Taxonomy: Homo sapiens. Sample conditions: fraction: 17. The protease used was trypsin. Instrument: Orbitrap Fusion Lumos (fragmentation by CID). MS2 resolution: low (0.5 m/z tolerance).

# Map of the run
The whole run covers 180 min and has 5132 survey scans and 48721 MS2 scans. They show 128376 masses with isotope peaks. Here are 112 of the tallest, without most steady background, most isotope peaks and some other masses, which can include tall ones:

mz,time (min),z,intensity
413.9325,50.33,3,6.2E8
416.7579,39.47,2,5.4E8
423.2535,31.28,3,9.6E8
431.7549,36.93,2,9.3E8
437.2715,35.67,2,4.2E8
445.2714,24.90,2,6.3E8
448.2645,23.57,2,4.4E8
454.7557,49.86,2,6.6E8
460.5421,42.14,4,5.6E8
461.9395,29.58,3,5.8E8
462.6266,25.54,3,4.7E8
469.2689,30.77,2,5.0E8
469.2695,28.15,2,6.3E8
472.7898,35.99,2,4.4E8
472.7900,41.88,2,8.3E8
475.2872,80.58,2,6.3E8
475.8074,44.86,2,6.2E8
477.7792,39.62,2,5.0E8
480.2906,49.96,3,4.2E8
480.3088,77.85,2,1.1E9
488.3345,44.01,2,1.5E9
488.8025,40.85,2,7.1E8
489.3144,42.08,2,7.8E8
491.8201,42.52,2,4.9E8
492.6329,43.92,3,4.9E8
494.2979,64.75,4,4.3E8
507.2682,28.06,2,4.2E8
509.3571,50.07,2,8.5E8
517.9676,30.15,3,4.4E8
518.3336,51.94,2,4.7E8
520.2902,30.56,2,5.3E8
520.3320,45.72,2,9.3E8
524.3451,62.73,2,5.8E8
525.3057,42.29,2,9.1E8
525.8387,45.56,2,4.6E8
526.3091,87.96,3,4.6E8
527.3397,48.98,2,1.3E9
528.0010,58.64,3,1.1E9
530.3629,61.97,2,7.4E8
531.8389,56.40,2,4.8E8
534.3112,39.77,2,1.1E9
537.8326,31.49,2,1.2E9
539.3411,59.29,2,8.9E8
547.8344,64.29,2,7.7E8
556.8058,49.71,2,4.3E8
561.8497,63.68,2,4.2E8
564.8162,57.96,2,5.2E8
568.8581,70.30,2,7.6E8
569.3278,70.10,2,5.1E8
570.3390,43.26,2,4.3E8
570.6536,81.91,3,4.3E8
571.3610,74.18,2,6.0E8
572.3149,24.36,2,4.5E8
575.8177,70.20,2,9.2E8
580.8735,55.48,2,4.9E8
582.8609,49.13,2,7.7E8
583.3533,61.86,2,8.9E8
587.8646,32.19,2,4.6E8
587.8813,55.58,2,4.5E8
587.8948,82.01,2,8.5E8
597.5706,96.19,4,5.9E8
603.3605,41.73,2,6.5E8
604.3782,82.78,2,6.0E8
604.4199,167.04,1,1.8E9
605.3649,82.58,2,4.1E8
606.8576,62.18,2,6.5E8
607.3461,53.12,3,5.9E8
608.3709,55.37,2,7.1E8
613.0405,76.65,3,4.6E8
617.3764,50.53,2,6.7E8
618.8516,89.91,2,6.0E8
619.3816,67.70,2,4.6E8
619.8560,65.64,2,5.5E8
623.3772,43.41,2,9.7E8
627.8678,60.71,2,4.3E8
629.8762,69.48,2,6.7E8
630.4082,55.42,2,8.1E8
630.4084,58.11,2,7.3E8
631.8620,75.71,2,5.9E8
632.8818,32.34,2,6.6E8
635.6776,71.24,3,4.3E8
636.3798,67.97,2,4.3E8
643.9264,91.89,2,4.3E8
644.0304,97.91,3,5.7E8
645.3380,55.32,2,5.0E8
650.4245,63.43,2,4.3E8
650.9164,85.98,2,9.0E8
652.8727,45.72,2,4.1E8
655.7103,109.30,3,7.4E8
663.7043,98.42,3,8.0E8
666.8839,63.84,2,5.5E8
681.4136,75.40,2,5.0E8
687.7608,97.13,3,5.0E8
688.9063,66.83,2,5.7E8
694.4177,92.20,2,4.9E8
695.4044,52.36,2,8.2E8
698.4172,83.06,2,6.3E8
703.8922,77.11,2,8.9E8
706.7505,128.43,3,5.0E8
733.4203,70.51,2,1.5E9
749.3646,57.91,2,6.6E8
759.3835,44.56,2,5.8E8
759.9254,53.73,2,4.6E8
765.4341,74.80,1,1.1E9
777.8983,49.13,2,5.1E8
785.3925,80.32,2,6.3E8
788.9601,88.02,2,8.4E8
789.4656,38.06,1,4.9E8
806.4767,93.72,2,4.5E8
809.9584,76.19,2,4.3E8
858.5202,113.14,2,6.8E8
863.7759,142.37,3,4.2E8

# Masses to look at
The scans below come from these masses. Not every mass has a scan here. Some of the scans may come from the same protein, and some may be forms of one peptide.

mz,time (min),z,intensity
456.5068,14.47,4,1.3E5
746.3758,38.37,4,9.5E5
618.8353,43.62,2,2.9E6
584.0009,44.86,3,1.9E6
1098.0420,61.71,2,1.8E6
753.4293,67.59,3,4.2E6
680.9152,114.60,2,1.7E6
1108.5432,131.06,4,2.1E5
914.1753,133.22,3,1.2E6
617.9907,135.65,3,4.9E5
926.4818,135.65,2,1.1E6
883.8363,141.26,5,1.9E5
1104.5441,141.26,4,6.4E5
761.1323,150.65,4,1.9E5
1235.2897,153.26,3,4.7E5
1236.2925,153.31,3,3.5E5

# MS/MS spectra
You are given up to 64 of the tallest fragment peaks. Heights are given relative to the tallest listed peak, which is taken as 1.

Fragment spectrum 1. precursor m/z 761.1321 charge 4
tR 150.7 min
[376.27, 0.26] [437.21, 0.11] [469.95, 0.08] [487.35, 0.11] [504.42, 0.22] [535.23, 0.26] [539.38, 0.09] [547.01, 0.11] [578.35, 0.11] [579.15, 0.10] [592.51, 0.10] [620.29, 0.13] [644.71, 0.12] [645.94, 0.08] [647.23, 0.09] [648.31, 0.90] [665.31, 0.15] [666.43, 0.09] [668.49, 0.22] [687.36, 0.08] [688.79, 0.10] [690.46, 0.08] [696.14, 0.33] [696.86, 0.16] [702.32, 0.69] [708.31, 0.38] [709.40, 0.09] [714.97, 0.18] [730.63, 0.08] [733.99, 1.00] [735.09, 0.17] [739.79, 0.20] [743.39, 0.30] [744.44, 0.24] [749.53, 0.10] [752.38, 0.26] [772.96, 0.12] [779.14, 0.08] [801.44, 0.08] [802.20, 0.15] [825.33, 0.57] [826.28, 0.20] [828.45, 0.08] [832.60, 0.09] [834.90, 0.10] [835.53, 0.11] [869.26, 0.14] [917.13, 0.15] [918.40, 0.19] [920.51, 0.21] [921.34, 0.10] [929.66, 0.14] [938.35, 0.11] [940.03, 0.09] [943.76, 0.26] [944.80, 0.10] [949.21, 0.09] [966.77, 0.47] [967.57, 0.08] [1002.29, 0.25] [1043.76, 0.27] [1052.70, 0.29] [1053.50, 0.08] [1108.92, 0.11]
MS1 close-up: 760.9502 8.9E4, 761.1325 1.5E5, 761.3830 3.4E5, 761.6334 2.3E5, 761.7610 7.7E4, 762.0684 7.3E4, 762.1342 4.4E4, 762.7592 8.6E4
Peaks accounted for: y3 +FDR at 437.21, y5 +DL at 665.31, y6 +C(cam) at 825.33, y7 +L at 938.35, y7 2+ at 469.95, y17 2+ at 949.21, b16 2+ at 917.13, b17 2+ +V at 966.77, b18 2+ +A at 1002.29, y5-NH3 at 648.31, b4-H2O at 690.46, b4 or y20 3+ at 708.31, b6 or y7-H2O at 920.51, b19 2+ or y20-H2O 2+ at 1052.70, y6 isotope at 826.28
Match: (tmt)-LYAMPDPAGPDGHLPAVATLC(cam)DLFDR 90%
Source protein: Steroid hormone receptor ERR1 (ESRRA, P11474)

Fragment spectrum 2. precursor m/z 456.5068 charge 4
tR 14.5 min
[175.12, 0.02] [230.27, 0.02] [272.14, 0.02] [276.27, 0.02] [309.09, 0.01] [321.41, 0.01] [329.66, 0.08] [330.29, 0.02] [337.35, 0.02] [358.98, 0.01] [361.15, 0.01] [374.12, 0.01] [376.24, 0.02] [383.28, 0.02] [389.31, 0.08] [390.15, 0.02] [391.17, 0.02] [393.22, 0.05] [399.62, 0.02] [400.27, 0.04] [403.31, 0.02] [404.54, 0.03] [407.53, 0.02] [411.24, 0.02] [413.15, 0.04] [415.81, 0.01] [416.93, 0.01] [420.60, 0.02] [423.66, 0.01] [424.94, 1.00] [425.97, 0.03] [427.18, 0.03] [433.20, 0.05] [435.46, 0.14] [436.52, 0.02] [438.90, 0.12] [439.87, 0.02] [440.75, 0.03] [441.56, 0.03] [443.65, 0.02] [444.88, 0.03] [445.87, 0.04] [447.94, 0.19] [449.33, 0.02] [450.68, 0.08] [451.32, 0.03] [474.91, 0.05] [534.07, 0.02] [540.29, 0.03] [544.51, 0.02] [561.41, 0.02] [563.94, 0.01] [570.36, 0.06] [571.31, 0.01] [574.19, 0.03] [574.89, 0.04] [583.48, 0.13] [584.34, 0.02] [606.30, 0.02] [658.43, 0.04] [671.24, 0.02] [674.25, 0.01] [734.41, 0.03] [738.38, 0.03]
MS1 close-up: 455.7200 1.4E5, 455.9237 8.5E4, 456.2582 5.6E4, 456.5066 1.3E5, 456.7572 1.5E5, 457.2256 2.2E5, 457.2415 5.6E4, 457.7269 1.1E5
Peaks accounted for: none
Match: not identified

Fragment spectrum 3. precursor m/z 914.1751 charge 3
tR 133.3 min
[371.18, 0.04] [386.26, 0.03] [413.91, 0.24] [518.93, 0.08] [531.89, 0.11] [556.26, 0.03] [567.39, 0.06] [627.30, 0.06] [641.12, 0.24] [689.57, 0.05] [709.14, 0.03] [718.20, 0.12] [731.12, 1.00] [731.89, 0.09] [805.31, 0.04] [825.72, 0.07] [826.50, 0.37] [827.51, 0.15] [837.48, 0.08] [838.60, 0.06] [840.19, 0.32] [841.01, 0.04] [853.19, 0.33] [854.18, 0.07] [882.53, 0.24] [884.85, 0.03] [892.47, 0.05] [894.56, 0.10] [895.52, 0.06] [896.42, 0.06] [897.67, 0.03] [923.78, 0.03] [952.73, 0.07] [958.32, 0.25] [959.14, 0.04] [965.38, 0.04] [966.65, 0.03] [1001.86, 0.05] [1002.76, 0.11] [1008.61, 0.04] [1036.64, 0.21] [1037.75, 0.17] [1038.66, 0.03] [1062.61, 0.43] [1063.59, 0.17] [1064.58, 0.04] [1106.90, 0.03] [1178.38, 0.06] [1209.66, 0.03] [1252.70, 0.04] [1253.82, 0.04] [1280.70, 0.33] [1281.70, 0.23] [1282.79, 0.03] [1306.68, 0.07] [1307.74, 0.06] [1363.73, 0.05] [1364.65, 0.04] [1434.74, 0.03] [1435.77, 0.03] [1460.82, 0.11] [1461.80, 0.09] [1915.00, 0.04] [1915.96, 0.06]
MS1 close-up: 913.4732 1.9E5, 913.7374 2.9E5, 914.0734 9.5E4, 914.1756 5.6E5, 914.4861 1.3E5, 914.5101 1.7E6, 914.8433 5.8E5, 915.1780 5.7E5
Peaks accounted for: y6 at 556.26, y7 +A at 627.30, y9 +PL at 837.48, y10 +G at 894.56, y12 +PA at 1062.61, y12 2+ at 531.89, y13 +F at 1209.66, y14 +P at 1306.68, y15 +G at 1363.73, y16 +P at 1460.82, y16 2+ at 731.12, y18 2+ +PF at 853.19, y20 +PL at 1915.00, y20 2+ at 958.32, b5 at 826.50, b5 2+ at 413.91, b7 +PL at 1036.64, b7 2+ at 518.93, b8 2+ +P at 567.39, b9 +F at 1280.70, b9 2+ at 641.12, b10 2+ +P at 689.57, b11 +G at 1434.74, b11 2+ at 718.20, b13 2+ +PF at 840.19, b16 2+ +PAG at 952.73, a7 at 1008.61, a9 at 1252.70, b5 isotope at 827.51, b7 isotope at 1037.75, y12 isotope at 1063.59, b9 isotope at 1281.70, y14 isotope at 1307.74, y15 isotope at 1364.65, b11 isotope at 1435.77, y16 isotope at 1461.80
Match: (tmt)-RPEVDPLPFPGPFPAGPLAVAGGPR 99%
Source protein: Steroid hormone receptor ERR1 (ESRRA, P11474)

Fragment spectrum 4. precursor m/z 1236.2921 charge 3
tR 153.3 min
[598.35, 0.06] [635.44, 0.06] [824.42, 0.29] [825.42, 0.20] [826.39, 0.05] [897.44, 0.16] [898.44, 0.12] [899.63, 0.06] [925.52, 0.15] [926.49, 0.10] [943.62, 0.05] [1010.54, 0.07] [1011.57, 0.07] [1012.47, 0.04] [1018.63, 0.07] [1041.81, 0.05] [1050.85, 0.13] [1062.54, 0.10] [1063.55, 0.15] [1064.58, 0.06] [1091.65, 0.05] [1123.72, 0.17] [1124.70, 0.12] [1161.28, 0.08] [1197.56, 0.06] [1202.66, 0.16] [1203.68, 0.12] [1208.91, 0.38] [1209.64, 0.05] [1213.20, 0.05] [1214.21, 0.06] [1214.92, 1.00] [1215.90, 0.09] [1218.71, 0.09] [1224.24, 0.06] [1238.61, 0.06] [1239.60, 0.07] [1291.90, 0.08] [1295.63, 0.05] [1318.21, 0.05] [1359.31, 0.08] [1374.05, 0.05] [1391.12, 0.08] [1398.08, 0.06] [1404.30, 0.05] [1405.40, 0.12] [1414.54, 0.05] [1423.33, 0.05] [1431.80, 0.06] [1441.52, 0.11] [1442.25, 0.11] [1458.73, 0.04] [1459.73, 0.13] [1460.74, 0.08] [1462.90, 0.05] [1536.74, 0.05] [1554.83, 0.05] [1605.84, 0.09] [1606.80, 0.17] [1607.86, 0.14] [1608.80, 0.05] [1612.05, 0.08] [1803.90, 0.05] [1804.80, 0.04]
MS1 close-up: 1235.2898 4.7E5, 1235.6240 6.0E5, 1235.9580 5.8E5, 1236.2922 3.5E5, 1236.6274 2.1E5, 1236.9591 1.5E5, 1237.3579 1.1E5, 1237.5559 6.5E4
Peaks accounted for: y5 at 598.35, y7 +PE at 824.42, y8 +T at 925.52, y9 +H at 1062.54, y24 2+ at 1404.30, b3 +(tmt)-LYE at 635.44, b5 +FD at 897.44, b6 +L at 1010.54, b8 +ID at 1238.61, b9 +G at 1295.63, b10 +Y at 1458.73, b11 +F at 1605.84, b13 +PT at 1803.90, b22-H2O 2+ at 1431.80, y19 2+ or b7 at 1123.72, y7 isotope at 825.42, b5 isotope at 898.44, y8 isotope at 926.49, b13 isotope at 1804.80
Match: (tmt)-LYEFDLIDGYFPTVNYTTM(ox)IHTPENPVIR as its M+3 isotope 95%
Source protein: Lanosterol 14-alpha demethylase (CYP51A1, Q16850)

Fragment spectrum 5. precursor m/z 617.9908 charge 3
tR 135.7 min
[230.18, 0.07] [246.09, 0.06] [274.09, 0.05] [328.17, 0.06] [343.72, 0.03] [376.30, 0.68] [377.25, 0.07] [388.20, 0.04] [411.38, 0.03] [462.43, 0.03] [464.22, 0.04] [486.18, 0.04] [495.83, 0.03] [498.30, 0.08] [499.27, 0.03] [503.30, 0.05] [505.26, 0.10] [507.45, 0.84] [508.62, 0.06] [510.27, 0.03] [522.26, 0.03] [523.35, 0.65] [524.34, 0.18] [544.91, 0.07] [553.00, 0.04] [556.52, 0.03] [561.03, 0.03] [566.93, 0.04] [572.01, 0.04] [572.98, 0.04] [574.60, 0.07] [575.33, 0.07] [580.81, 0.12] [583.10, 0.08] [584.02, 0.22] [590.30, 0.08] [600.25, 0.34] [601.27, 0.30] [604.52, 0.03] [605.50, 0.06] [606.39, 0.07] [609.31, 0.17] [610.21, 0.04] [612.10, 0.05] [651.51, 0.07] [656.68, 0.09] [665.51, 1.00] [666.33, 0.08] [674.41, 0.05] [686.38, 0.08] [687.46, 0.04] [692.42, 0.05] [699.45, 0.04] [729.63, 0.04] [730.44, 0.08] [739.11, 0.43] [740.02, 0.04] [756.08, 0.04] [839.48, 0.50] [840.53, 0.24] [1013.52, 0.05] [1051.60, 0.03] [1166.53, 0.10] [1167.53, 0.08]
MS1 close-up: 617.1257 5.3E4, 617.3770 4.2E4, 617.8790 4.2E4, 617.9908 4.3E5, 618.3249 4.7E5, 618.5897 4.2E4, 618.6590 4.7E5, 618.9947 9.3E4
Peaks accounted for: y1 +K(tmt) at 376.30, y2 +F at 523.35, y3 +Y at 686.38, y3 2+ at 343.72, y6 +PDD at 1013.52, y6 2+ at 507.45, y7 2+ +F at 580.81, b3 +(tmt)-LDF at 605.50, b4 +S at 692.42, b5 +F at 839.48, b7 +PD at 1051.60, b8 +D at 1166.53, b8 2+ at 584.02, b9 2+ +Y at 665.51, b10 2+ +F at 739.11, y2-H2O at 505.26, y6-H2O 2+ at 498.30, b4-H2O at 674.41, b9-H2O 2+ or b9-NH3 2+ at 656.68, y1 isotope at 377.25, y2 isotope at 524.34, y3 isotope at 687.46, b5 isotope at 840.53, b8 isotope at 1167.53
Match: (tmt)-LDFSFPDDYFK(tmt) 99%
Source protein: Triple functional domain protein (TRIO, O75962)

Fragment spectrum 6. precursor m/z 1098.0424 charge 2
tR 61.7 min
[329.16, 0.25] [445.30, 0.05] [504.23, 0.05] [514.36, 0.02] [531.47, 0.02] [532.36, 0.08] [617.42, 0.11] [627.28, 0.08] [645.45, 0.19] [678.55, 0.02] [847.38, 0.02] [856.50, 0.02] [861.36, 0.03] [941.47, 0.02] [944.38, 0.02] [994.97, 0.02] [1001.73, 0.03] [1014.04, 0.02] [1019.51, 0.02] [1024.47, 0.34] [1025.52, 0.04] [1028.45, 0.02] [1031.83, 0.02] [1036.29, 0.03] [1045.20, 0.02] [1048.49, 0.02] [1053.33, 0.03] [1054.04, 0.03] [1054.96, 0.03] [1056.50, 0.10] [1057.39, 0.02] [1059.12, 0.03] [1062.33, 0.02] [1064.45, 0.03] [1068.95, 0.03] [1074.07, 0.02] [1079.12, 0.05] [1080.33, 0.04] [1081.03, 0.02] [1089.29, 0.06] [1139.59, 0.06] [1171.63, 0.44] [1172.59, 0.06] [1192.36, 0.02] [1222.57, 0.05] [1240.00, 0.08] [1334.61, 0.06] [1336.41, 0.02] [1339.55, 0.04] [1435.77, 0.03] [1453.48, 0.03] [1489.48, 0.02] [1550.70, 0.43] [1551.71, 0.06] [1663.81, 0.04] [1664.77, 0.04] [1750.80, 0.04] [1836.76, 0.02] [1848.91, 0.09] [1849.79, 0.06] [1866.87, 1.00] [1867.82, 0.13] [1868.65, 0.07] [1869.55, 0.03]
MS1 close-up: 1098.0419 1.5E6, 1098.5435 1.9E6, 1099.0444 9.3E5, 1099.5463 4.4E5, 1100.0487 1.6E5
Peaks accounted for: y3 +PGR at 329.16, y8 at 861.36, y9 +Y at 1024.47, y10 +D at 1139.59, y12 +SL at 1339.55, y13 +N at 1453.48, y14 +P at 1550.70, y15 +L at 1663.81, y16 +S at 1750.80, b2 +(tmt)-SQ at 445.30, b3 +S at 532.36, b4 +L at 645.45, b6 +PN at 856.50, b8 +SL at 1056.50, b9 +D at 1171.63, b10 +Y at 1334.61, b11 +T at 1435.77, b15 at 1866.87, b4-H2O at 627.28, b15-H2O at 1848.91, a3 at 504.23, a4 at 617.42, y9 isotope at 1025.52, b8 isotope at 1057.39, b9 isotope at 1172.59, y14 isotope at 1551.71, b15 isotope at 1867.82
Match: (tmt)-SQSLPNSLDYTQTSDPGR 99%
Source protein: Regulator of microtubule dynamics protein 3 (RMDN3, Q96TC7)

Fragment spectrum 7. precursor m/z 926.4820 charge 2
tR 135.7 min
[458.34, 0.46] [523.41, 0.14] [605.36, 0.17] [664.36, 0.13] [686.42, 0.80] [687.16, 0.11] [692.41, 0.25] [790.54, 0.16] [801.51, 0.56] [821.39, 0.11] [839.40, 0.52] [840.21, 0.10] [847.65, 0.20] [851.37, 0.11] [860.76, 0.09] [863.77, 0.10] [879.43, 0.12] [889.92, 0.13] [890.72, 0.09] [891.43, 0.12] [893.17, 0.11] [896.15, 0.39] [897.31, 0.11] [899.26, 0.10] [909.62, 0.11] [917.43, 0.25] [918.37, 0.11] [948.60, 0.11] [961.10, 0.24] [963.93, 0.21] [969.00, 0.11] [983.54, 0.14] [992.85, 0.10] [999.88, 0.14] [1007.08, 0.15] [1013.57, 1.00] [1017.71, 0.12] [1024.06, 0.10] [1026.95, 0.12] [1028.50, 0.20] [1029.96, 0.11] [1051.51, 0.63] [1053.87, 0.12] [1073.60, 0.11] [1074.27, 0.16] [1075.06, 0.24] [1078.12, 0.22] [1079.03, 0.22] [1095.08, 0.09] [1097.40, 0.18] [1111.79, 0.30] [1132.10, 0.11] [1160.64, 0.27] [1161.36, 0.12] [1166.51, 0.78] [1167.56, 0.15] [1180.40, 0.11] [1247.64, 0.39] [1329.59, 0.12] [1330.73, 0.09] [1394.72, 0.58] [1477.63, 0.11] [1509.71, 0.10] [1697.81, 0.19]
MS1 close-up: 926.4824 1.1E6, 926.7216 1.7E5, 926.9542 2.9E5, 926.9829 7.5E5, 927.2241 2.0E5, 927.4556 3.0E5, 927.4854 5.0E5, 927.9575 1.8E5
Same neutral mass as scan 5, in a different charge state and at about the same time. Shared peaks include that scan's b3, b4, b5, b7, b8, y2, y3 and y6.
Peaks accounted for: y2 +FK(tmt) at 523.41, y3 +Y at 686.42, y4 +D at 801.51, y6 +PD at 1013.57, y7 +F at 1160.64, y8 +S at 1247.64, y9 +F at 1394.72, y10 +D at 1509.71, b2 +(tmt)-LD at 458.34, b3 +F at 605.36, b4 +S at 692.41, b5 +F at 839.40, b7 +PD at 1051.51, b8 +D at 1166.51, b9 +Y at 1329.59, b5-H2O at 821.39, a4 at 664.36, p-H2O 2+ at 917.43, b5 isotope at 840.21, b8 isotope at 1167.56, b9 isotope at 1330.73
Match: (tmt)-LDFSFPDDYFK(tmt) 99%
Source protein: Triple functional domain protein (TRIO, O75962)

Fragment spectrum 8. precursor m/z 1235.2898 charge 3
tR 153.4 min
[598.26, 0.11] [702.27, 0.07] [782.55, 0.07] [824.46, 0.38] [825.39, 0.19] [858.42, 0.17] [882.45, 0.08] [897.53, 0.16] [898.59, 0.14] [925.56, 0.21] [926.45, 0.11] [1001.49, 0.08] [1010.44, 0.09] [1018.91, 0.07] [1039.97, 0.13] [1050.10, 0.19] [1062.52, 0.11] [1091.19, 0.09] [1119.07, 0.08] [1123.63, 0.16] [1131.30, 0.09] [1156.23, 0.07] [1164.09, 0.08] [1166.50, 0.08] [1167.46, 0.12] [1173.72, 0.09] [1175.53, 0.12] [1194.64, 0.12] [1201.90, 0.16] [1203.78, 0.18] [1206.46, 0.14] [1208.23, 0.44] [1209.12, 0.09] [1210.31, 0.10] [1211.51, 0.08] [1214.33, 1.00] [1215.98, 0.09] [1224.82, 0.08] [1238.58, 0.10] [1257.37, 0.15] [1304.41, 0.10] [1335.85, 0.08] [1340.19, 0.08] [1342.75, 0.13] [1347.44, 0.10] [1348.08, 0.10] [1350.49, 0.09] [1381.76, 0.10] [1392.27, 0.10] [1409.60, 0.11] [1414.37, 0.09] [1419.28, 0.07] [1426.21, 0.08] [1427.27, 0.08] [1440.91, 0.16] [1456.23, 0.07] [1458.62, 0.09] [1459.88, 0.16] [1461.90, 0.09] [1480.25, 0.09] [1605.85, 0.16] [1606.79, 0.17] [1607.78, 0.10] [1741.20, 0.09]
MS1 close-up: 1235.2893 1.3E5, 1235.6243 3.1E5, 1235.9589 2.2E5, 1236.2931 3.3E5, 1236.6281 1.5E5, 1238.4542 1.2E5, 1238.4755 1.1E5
Peaks accounted for: y5 at 598.26, y7 +PE at 824.46, y8 +T at 925.56, y9 +H at 1062.52, y10 +I at 1175.53, y17 2+ at 1001.49, y18 2+ +P at 1050.10, y25 2+ at 1461.90, b4 at 782.55, b5 +D at 897.53, b6 +L at 1010.44, b8 +ID at 1238.58, b10 +GY at 1458.62, b11 +F at 1605.85, b22 2+ at 1440.91, y21-H2O 2+ at 1224.82, b23-H2O 2+ at 1480.25, b7 or y19 2+ at 1123.63, y7 isotope at 825.39, y8 isotope at 926.45, b11 isotope at 1606.79
Match: (tmt)-LYEFDLIDGYFPTVNYTTM(ox)IHTPENPVIR 90%
Source protein: Lanosterol 14-alpha demethylase (CYP51A1, Q16850)

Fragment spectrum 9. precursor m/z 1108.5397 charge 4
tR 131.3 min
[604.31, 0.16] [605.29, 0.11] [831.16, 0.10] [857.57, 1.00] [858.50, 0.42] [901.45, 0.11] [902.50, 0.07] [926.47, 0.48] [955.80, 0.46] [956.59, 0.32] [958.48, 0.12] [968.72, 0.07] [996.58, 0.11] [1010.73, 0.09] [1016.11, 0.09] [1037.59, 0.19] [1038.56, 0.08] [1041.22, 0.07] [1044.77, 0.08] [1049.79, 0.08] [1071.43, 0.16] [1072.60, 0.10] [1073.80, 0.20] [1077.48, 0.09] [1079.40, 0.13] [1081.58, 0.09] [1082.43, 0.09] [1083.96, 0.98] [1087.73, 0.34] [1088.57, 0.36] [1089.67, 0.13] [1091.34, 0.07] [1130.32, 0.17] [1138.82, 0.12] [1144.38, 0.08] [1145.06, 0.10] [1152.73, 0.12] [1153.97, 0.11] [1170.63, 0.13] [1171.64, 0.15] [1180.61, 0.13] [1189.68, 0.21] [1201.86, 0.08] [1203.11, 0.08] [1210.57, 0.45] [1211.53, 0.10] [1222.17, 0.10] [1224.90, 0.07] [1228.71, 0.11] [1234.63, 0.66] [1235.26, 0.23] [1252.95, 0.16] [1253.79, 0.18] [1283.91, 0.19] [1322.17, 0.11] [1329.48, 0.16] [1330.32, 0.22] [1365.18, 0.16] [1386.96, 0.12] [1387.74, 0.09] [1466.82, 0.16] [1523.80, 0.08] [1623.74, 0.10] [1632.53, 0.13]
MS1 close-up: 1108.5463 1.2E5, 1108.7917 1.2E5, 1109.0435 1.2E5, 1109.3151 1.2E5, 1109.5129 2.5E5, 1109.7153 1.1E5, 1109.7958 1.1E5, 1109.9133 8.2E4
Peaks accounted for: y11 at 1330.32, y15 2+ at 857.57, y17 2+ +PV at 955.80, y20 2+ +ITY at 1144.38, y23 2+ +PC(cam)L at 1329.48, y32 3+ at 1210.57, b3 +(tmt)-M(ox)NI at 604.31, b6 +PTV at 901.45, b7 +G at 958.48, b8 +I at 1071.43, b9 +V at 1170.63, y19 2+ or y28 3+ at 1087.73, b6 isotope at 902.50, b8 isotope at 1072.60
Match: (tmt)-M(ox)NIPTVGIVDTNC(cam)NPC(cam)LITYPVPGNDDSPLAVHLYC(cam)R 90%
Source protein: Small ribosomal subunit protein uS2m (MRPS2, Q9Y399)

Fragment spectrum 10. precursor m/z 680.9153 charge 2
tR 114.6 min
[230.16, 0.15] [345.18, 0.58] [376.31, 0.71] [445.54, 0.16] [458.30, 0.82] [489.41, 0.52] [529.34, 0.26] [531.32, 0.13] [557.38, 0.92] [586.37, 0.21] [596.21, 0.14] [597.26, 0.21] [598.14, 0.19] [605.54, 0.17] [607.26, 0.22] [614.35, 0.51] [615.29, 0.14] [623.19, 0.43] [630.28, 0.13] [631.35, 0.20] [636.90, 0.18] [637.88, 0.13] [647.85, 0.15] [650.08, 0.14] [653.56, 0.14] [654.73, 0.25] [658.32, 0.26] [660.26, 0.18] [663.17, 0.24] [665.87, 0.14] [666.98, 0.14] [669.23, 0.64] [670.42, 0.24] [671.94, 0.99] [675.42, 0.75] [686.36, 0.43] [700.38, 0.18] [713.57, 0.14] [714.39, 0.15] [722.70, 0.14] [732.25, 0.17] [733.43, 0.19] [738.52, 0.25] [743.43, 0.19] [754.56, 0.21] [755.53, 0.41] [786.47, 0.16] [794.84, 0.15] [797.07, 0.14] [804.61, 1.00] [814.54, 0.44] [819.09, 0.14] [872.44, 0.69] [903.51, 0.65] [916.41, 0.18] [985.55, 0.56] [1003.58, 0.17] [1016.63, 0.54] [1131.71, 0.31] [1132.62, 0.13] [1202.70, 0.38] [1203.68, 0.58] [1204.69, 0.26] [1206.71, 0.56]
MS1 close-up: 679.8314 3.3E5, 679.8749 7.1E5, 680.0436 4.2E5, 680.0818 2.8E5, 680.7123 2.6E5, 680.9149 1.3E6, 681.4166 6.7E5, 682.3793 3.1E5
Peaks accounted for: y1 +K(tmt) at 376.31, y2 +L at 489.41, y3 +W at 675.42, y4 +E at 804.61, y5 +V at 903.51, y6 +L at 1016.63, b1 +(tmt)-D at 345.18, b2 +L at 458.30, b3 +V at 557.38, b4 +E at 686.36, b5 +W at 872.44, b6 +L at 985.55, y4-H2O at 786.47, a3 at 529.34, p-H2O 2+ at 671.94
Match: (tmt)-DLVEWLK(tmt) 50%; alternatively (tmt)-DIVEWLK(tmt) 50%
I/L variants: identical fragment masses.
Source protein: Protein disulfide-isomerase A5 (PDIA5, Q14554) (or a close relative)

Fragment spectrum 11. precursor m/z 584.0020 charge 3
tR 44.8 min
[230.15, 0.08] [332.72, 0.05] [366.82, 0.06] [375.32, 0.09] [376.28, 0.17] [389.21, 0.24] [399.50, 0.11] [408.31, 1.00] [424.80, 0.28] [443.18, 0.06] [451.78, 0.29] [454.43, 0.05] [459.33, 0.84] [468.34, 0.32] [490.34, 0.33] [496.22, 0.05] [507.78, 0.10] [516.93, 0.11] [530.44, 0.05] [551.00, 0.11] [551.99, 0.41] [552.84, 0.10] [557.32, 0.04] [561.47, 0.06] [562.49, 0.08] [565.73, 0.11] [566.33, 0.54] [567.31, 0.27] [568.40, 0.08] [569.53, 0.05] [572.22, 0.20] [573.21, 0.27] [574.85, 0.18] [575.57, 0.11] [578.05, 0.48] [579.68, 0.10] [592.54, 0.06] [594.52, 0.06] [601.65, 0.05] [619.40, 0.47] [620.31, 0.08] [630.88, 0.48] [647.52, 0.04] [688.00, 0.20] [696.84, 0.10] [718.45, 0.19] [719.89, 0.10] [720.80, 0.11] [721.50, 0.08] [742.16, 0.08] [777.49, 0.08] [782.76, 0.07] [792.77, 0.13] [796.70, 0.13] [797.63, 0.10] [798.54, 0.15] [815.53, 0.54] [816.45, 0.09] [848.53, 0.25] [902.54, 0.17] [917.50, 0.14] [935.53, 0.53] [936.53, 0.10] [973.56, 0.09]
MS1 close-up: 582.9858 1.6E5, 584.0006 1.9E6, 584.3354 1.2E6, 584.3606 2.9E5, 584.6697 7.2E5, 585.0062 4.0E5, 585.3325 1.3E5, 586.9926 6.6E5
Peaks accounted for: y1 +K(tmt) at 376.28, y2 +N at 490.34, y3 +E at 619.40, y4 +V at 718.45, y5 +P at 815.53, y5 2+ at 408.31, y6 +S at 902.54, y6 2+ at 451.78, y7 +A at 973.56, y9 2+ +PL at 592.54, b2 +(tmt)-EH at 496.22, b4 2+ +AP at 332.72, b5 +L at 777.49, b5 2+ at 389.21, b6 +A at 848.53, b6 2+ at 424.80, b7 +S at 935.53, b8 2+ +P at 516.93, b9 2+ +V at 566.33, b10 2+ +E at 630.88, b11 2+ +N at 688.00, b7-H2O at 917.50, b8-H2O 2+ at 507.78, b9-H2O 2+ at 557.32, a2 or b7 2+ at 468.34, p-H2O 3+ at 578.05, y3 isotope at 620.31, y5 isotope at 816.45, b7 isotope at 936.53
Match: (tmt)-EHAPLASPVENK(tmt) 99%
Source protein: Zinc finger and BTB domain-containing protein 21 (ZBTB21, Q9ULJ3)

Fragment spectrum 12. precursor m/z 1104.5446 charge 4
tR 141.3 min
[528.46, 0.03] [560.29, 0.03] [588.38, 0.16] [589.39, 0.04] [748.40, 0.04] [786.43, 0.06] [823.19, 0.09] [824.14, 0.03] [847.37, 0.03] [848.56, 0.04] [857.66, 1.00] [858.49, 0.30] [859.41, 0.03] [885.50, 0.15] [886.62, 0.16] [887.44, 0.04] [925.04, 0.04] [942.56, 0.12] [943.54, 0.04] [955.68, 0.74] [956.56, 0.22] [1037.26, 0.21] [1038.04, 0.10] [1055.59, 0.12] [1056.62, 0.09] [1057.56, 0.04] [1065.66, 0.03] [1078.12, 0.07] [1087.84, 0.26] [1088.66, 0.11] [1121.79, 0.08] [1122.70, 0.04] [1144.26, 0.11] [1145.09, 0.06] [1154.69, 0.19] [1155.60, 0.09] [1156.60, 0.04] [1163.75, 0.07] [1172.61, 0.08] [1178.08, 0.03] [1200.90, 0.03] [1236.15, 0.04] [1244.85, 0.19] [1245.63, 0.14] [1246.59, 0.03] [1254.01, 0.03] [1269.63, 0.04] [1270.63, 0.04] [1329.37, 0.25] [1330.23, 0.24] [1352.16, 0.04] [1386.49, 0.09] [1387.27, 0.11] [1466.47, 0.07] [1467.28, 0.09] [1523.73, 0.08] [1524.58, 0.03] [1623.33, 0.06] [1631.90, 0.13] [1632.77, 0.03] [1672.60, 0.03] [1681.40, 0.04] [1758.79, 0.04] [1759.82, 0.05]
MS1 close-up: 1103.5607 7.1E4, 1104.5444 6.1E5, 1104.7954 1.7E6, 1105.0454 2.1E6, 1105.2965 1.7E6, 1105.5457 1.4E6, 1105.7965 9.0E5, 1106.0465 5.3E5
Against scan 9, the neutral mass is about 15.98 Da lighter. The peaks in common include that scan's y15 2+, y17 2+, y20 2+ and y23 2+. Moved by the same mass: that scan's b3 to 588.38, b6 to 885.50, b7 to 942.56, b8 to 1055.59, b9 to 1154.69.
Peaks accounted for: y5 at 748.40, y6 +V at 847.37, y15 2+ at 857.66, y17 2+ +PV at 955.68, y18 2+ +Y at 1037.26, y20 2+ +IT at 1144.26, y21 2+ +L at 1200.90, y23 2+ +PC(cam) at 1329.37, y23 3+ at 886.62, y24 2+ +N at 1386.49, y25 2+ +C(cam) at 1466.47, b3 +(tmt)-MNI at 588.38, b5 +PT at 786.43, b6 +V at 885.50, b7 +G at 942.56, b8 +I at 1055.59, b9 +V at 1154.69, b10 +D at 1269.63, b13 2+ +TNC(cam) at 823.19, b14 +N at 1758.79, b18 2+ at 1121.79, b20-H2O 2+ at 1244.85, a3 at 560.29, y19 2+ or y28 3+ at 1087.84, b3 isotope at 589.39, b7 isotope at 943.54, b8 isotope at 1056.62, b9 isotope at 1155.60, b14 isotope at 1759.82
Match: (tmt)-MNIPTVGIVDTNC(cam)NPC(cam)LITYPVPGNDDSPLAVHLYC(cam)R 99%
Source protein: Small ribosomal subunit protein uS2m (MRPS2, Q9Y399)

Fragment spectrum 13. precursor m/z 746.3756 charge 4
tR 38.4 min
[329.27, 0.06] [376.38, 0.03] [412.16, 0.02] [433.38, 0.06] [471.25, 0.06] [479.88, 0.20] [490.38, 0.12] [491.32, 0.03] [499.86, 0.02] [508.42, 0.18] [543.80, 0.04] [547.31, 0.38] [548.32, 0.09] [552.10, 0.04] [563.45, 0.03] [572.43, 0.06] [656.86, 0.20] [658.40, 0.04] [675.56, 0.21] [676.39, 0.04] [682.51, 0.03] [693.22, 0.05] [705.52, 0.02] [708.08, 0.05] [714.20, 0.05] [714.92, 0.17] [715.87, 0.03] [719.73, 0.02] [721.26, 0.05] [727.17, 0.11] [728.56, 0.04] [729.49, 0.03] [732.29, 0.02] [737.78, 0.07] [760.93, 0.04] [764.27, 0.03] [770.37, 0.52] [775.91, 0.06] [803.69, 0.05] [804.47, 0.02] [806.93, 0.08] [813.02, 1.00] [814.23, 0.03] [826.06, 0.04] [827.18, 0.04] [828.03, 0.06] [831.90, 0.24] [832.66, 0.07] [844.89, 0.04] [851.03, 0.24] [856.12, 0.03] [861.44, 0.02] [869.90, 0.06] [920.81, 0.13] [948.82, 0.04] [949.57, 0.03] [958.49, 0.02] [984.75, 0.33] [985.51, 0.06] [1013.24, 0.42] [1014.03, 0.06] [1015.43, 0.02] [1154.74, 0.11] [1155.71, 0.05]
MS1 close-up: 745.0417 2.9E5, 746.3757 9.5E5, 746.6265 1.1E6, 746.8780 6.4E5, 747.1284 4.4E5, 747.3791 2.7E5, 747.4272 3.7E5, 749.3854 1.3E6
Peaks accounted for: y1 +K(tmt) at 376.38, y2 +G at 433.38, y3 +G at 490.38, y4 +G at 547.31, y5 +Q at 675.56, y7 +GE at 861.44, y8 +P at 958.49, y8 2+ at 479.88, y9 2+ +G at 508.42, b11 2+ at 856.12, b12 2+ +E at 920.81, b14 2+ +GA at 984.75, b15 2+ +G at 1013.24, b17 3+ +PG at 727.17, b19 3+ +EQ at 813.02, b20 3+ +G at 831.90, b21 3+ +G at 851.03, b18 3+ or b9 2+ at 770.37, b18 2+ or y19-H2O 2+ at 1154.74, y3 isotope at 491.32, y4 isotope at 548.32, y5 isotope at 676.39
Match: (tmt)-C(cam)LPGHK(tmt)EEEDGEGAGPGEQGGGK(tmt) 99%
Source protein: Steroid hormone receptor ERR1 (ESRRA, P11474)

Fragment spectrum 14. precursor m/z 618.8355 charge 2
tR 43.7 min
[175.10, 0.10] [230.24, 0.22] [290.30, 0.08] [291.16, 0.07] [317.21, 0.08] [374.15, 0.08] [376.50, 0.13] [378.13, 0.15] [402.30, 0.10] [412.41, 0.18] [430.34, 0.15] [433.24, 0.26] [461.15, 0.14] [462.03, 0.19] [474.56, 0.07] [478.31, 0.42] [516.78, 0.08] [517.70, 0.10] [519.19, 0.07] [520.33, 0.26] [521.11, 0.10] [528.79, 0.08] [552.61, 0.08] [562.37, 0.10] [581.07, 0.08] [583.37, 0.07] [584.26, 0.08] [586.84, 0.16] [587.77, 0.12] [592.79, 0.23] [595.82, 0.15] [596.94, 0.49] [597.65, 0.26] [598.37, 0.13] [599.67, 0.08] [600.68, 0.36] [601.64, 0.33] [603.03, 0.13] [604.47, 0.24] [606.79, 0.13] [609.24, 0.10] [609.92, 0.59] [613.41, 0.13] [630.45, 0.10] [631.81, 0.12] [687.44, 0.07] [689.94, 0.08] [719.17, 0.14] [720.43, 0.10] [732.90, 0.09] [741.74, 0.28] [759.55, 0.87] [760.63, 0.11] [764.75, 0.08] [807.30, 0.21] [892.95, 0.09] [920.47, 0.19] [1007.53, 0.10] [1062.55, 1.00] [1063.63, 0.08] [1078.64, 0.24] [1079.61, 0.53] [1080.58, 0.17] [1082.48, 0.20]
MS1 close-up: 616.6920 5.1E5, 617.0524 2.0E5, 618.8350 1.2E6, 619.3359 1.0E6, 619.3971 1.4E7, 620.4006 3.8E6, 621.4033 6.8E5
Peaks accounted for: y1 +R at 175.10, y2 +D at 290.30, y4 +ST at 478.31, y6 +LE at 720.43, y7 +S at 807.30, y8 +L at 920.47, b1 +(tmt)-S at 317.21, b2 +L at 430.34, b4 +SL at 630.45, b5 +E at 759.55, b8 +STD at 1062.55, y3-NH3 at 374.15, b2-H2O at 412.41, a2 at 402.30, y4-NH3 or y8 2+ at 461.15, p-H2O 2+ at 609.92, b5 isotope at 760.63, b8 isotope at 1063.63
Match: (tmt)-SLSLESTDR 99%
Source protein: Serine/threonine-protein kinase MRCK alpha (CDC42BPA, Q5VT25)

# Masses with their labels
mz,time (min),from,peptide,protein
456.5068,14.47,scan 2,unassigned,-
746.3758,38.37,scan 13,(tmt)-C(cam)LPGHK(tmt)EEEDGEGAGPGEQGGGK(tmt),ESRRA
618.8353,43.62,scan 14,(tmt)-SLSLESTDR,CDC42BPA
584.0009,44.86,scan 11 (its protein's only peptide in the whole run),(tmt)-EHAPLASPVENK(tmt),ZBTB21 (rests on one peptide)
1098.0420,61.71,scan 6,(tmt)-SQSLPNSLDYTQTSDPGR,RMDN3
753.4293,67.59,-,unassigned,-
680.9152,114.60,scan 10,(tmt)-DLVEWLK(tmt) (I or L uncertain),PDIA5 (or a close relative)
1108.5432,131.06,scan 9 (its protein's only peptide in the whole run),(tmt)-M(ox)NIPTVGIVDTNC(cam)NPC(cam)LITYPVPGNDDSPLAVHLYC(cam)R,MRPS2 (rests on one peptide)
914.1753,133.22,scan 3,(tmt)-RPEVDPLPFPGPFPAGPLAVAGGPR,ESRRA
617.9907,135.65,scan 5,(tmt)-LDFSFPDDYFK(tmt),TRIO
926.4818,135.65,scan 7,(tmt)-LDFSFPDDYFK(tmt),TRIO
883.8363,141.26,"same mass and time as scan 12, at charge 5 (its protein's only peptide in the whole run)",(tmt)-MNIPTVGIVDTNC(cam)NPC(cam)LITYPVPGNDDSPLAVHLYC(cam)R,MRPS2 (rests on one peptide)
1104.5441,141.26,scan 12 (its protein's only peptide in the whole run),(tmt)-MNIPTVGIVDTNC(cam)NPC(cam)LITYPVPGNDDSPLAVHLYC(cam)R,MRPS2 (rests on one peptide)
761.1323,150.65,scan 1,(tmt)-LYAMPDPAGPDGHLPAVATLC(cam)DLFDR,ESRRA
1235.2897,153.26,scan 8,(tmt)-LYEFDLIDGYFPTVNYTTM(ox)IHTPENPVIR,CYP51A1
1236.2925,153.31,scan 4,(tmt)-LYEFDLIDGYFPTVNYTTM(ox)IHTPENPVIR as its M+3 isotope,CYP51A1

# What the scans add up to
- Scans 1, 3 and 13: 3 peptides of Steroid hormone receptor ERR1 (ESRRA, P11474). These scans cover residues 46-68, 164-188 and 209-234 of its 423 residues.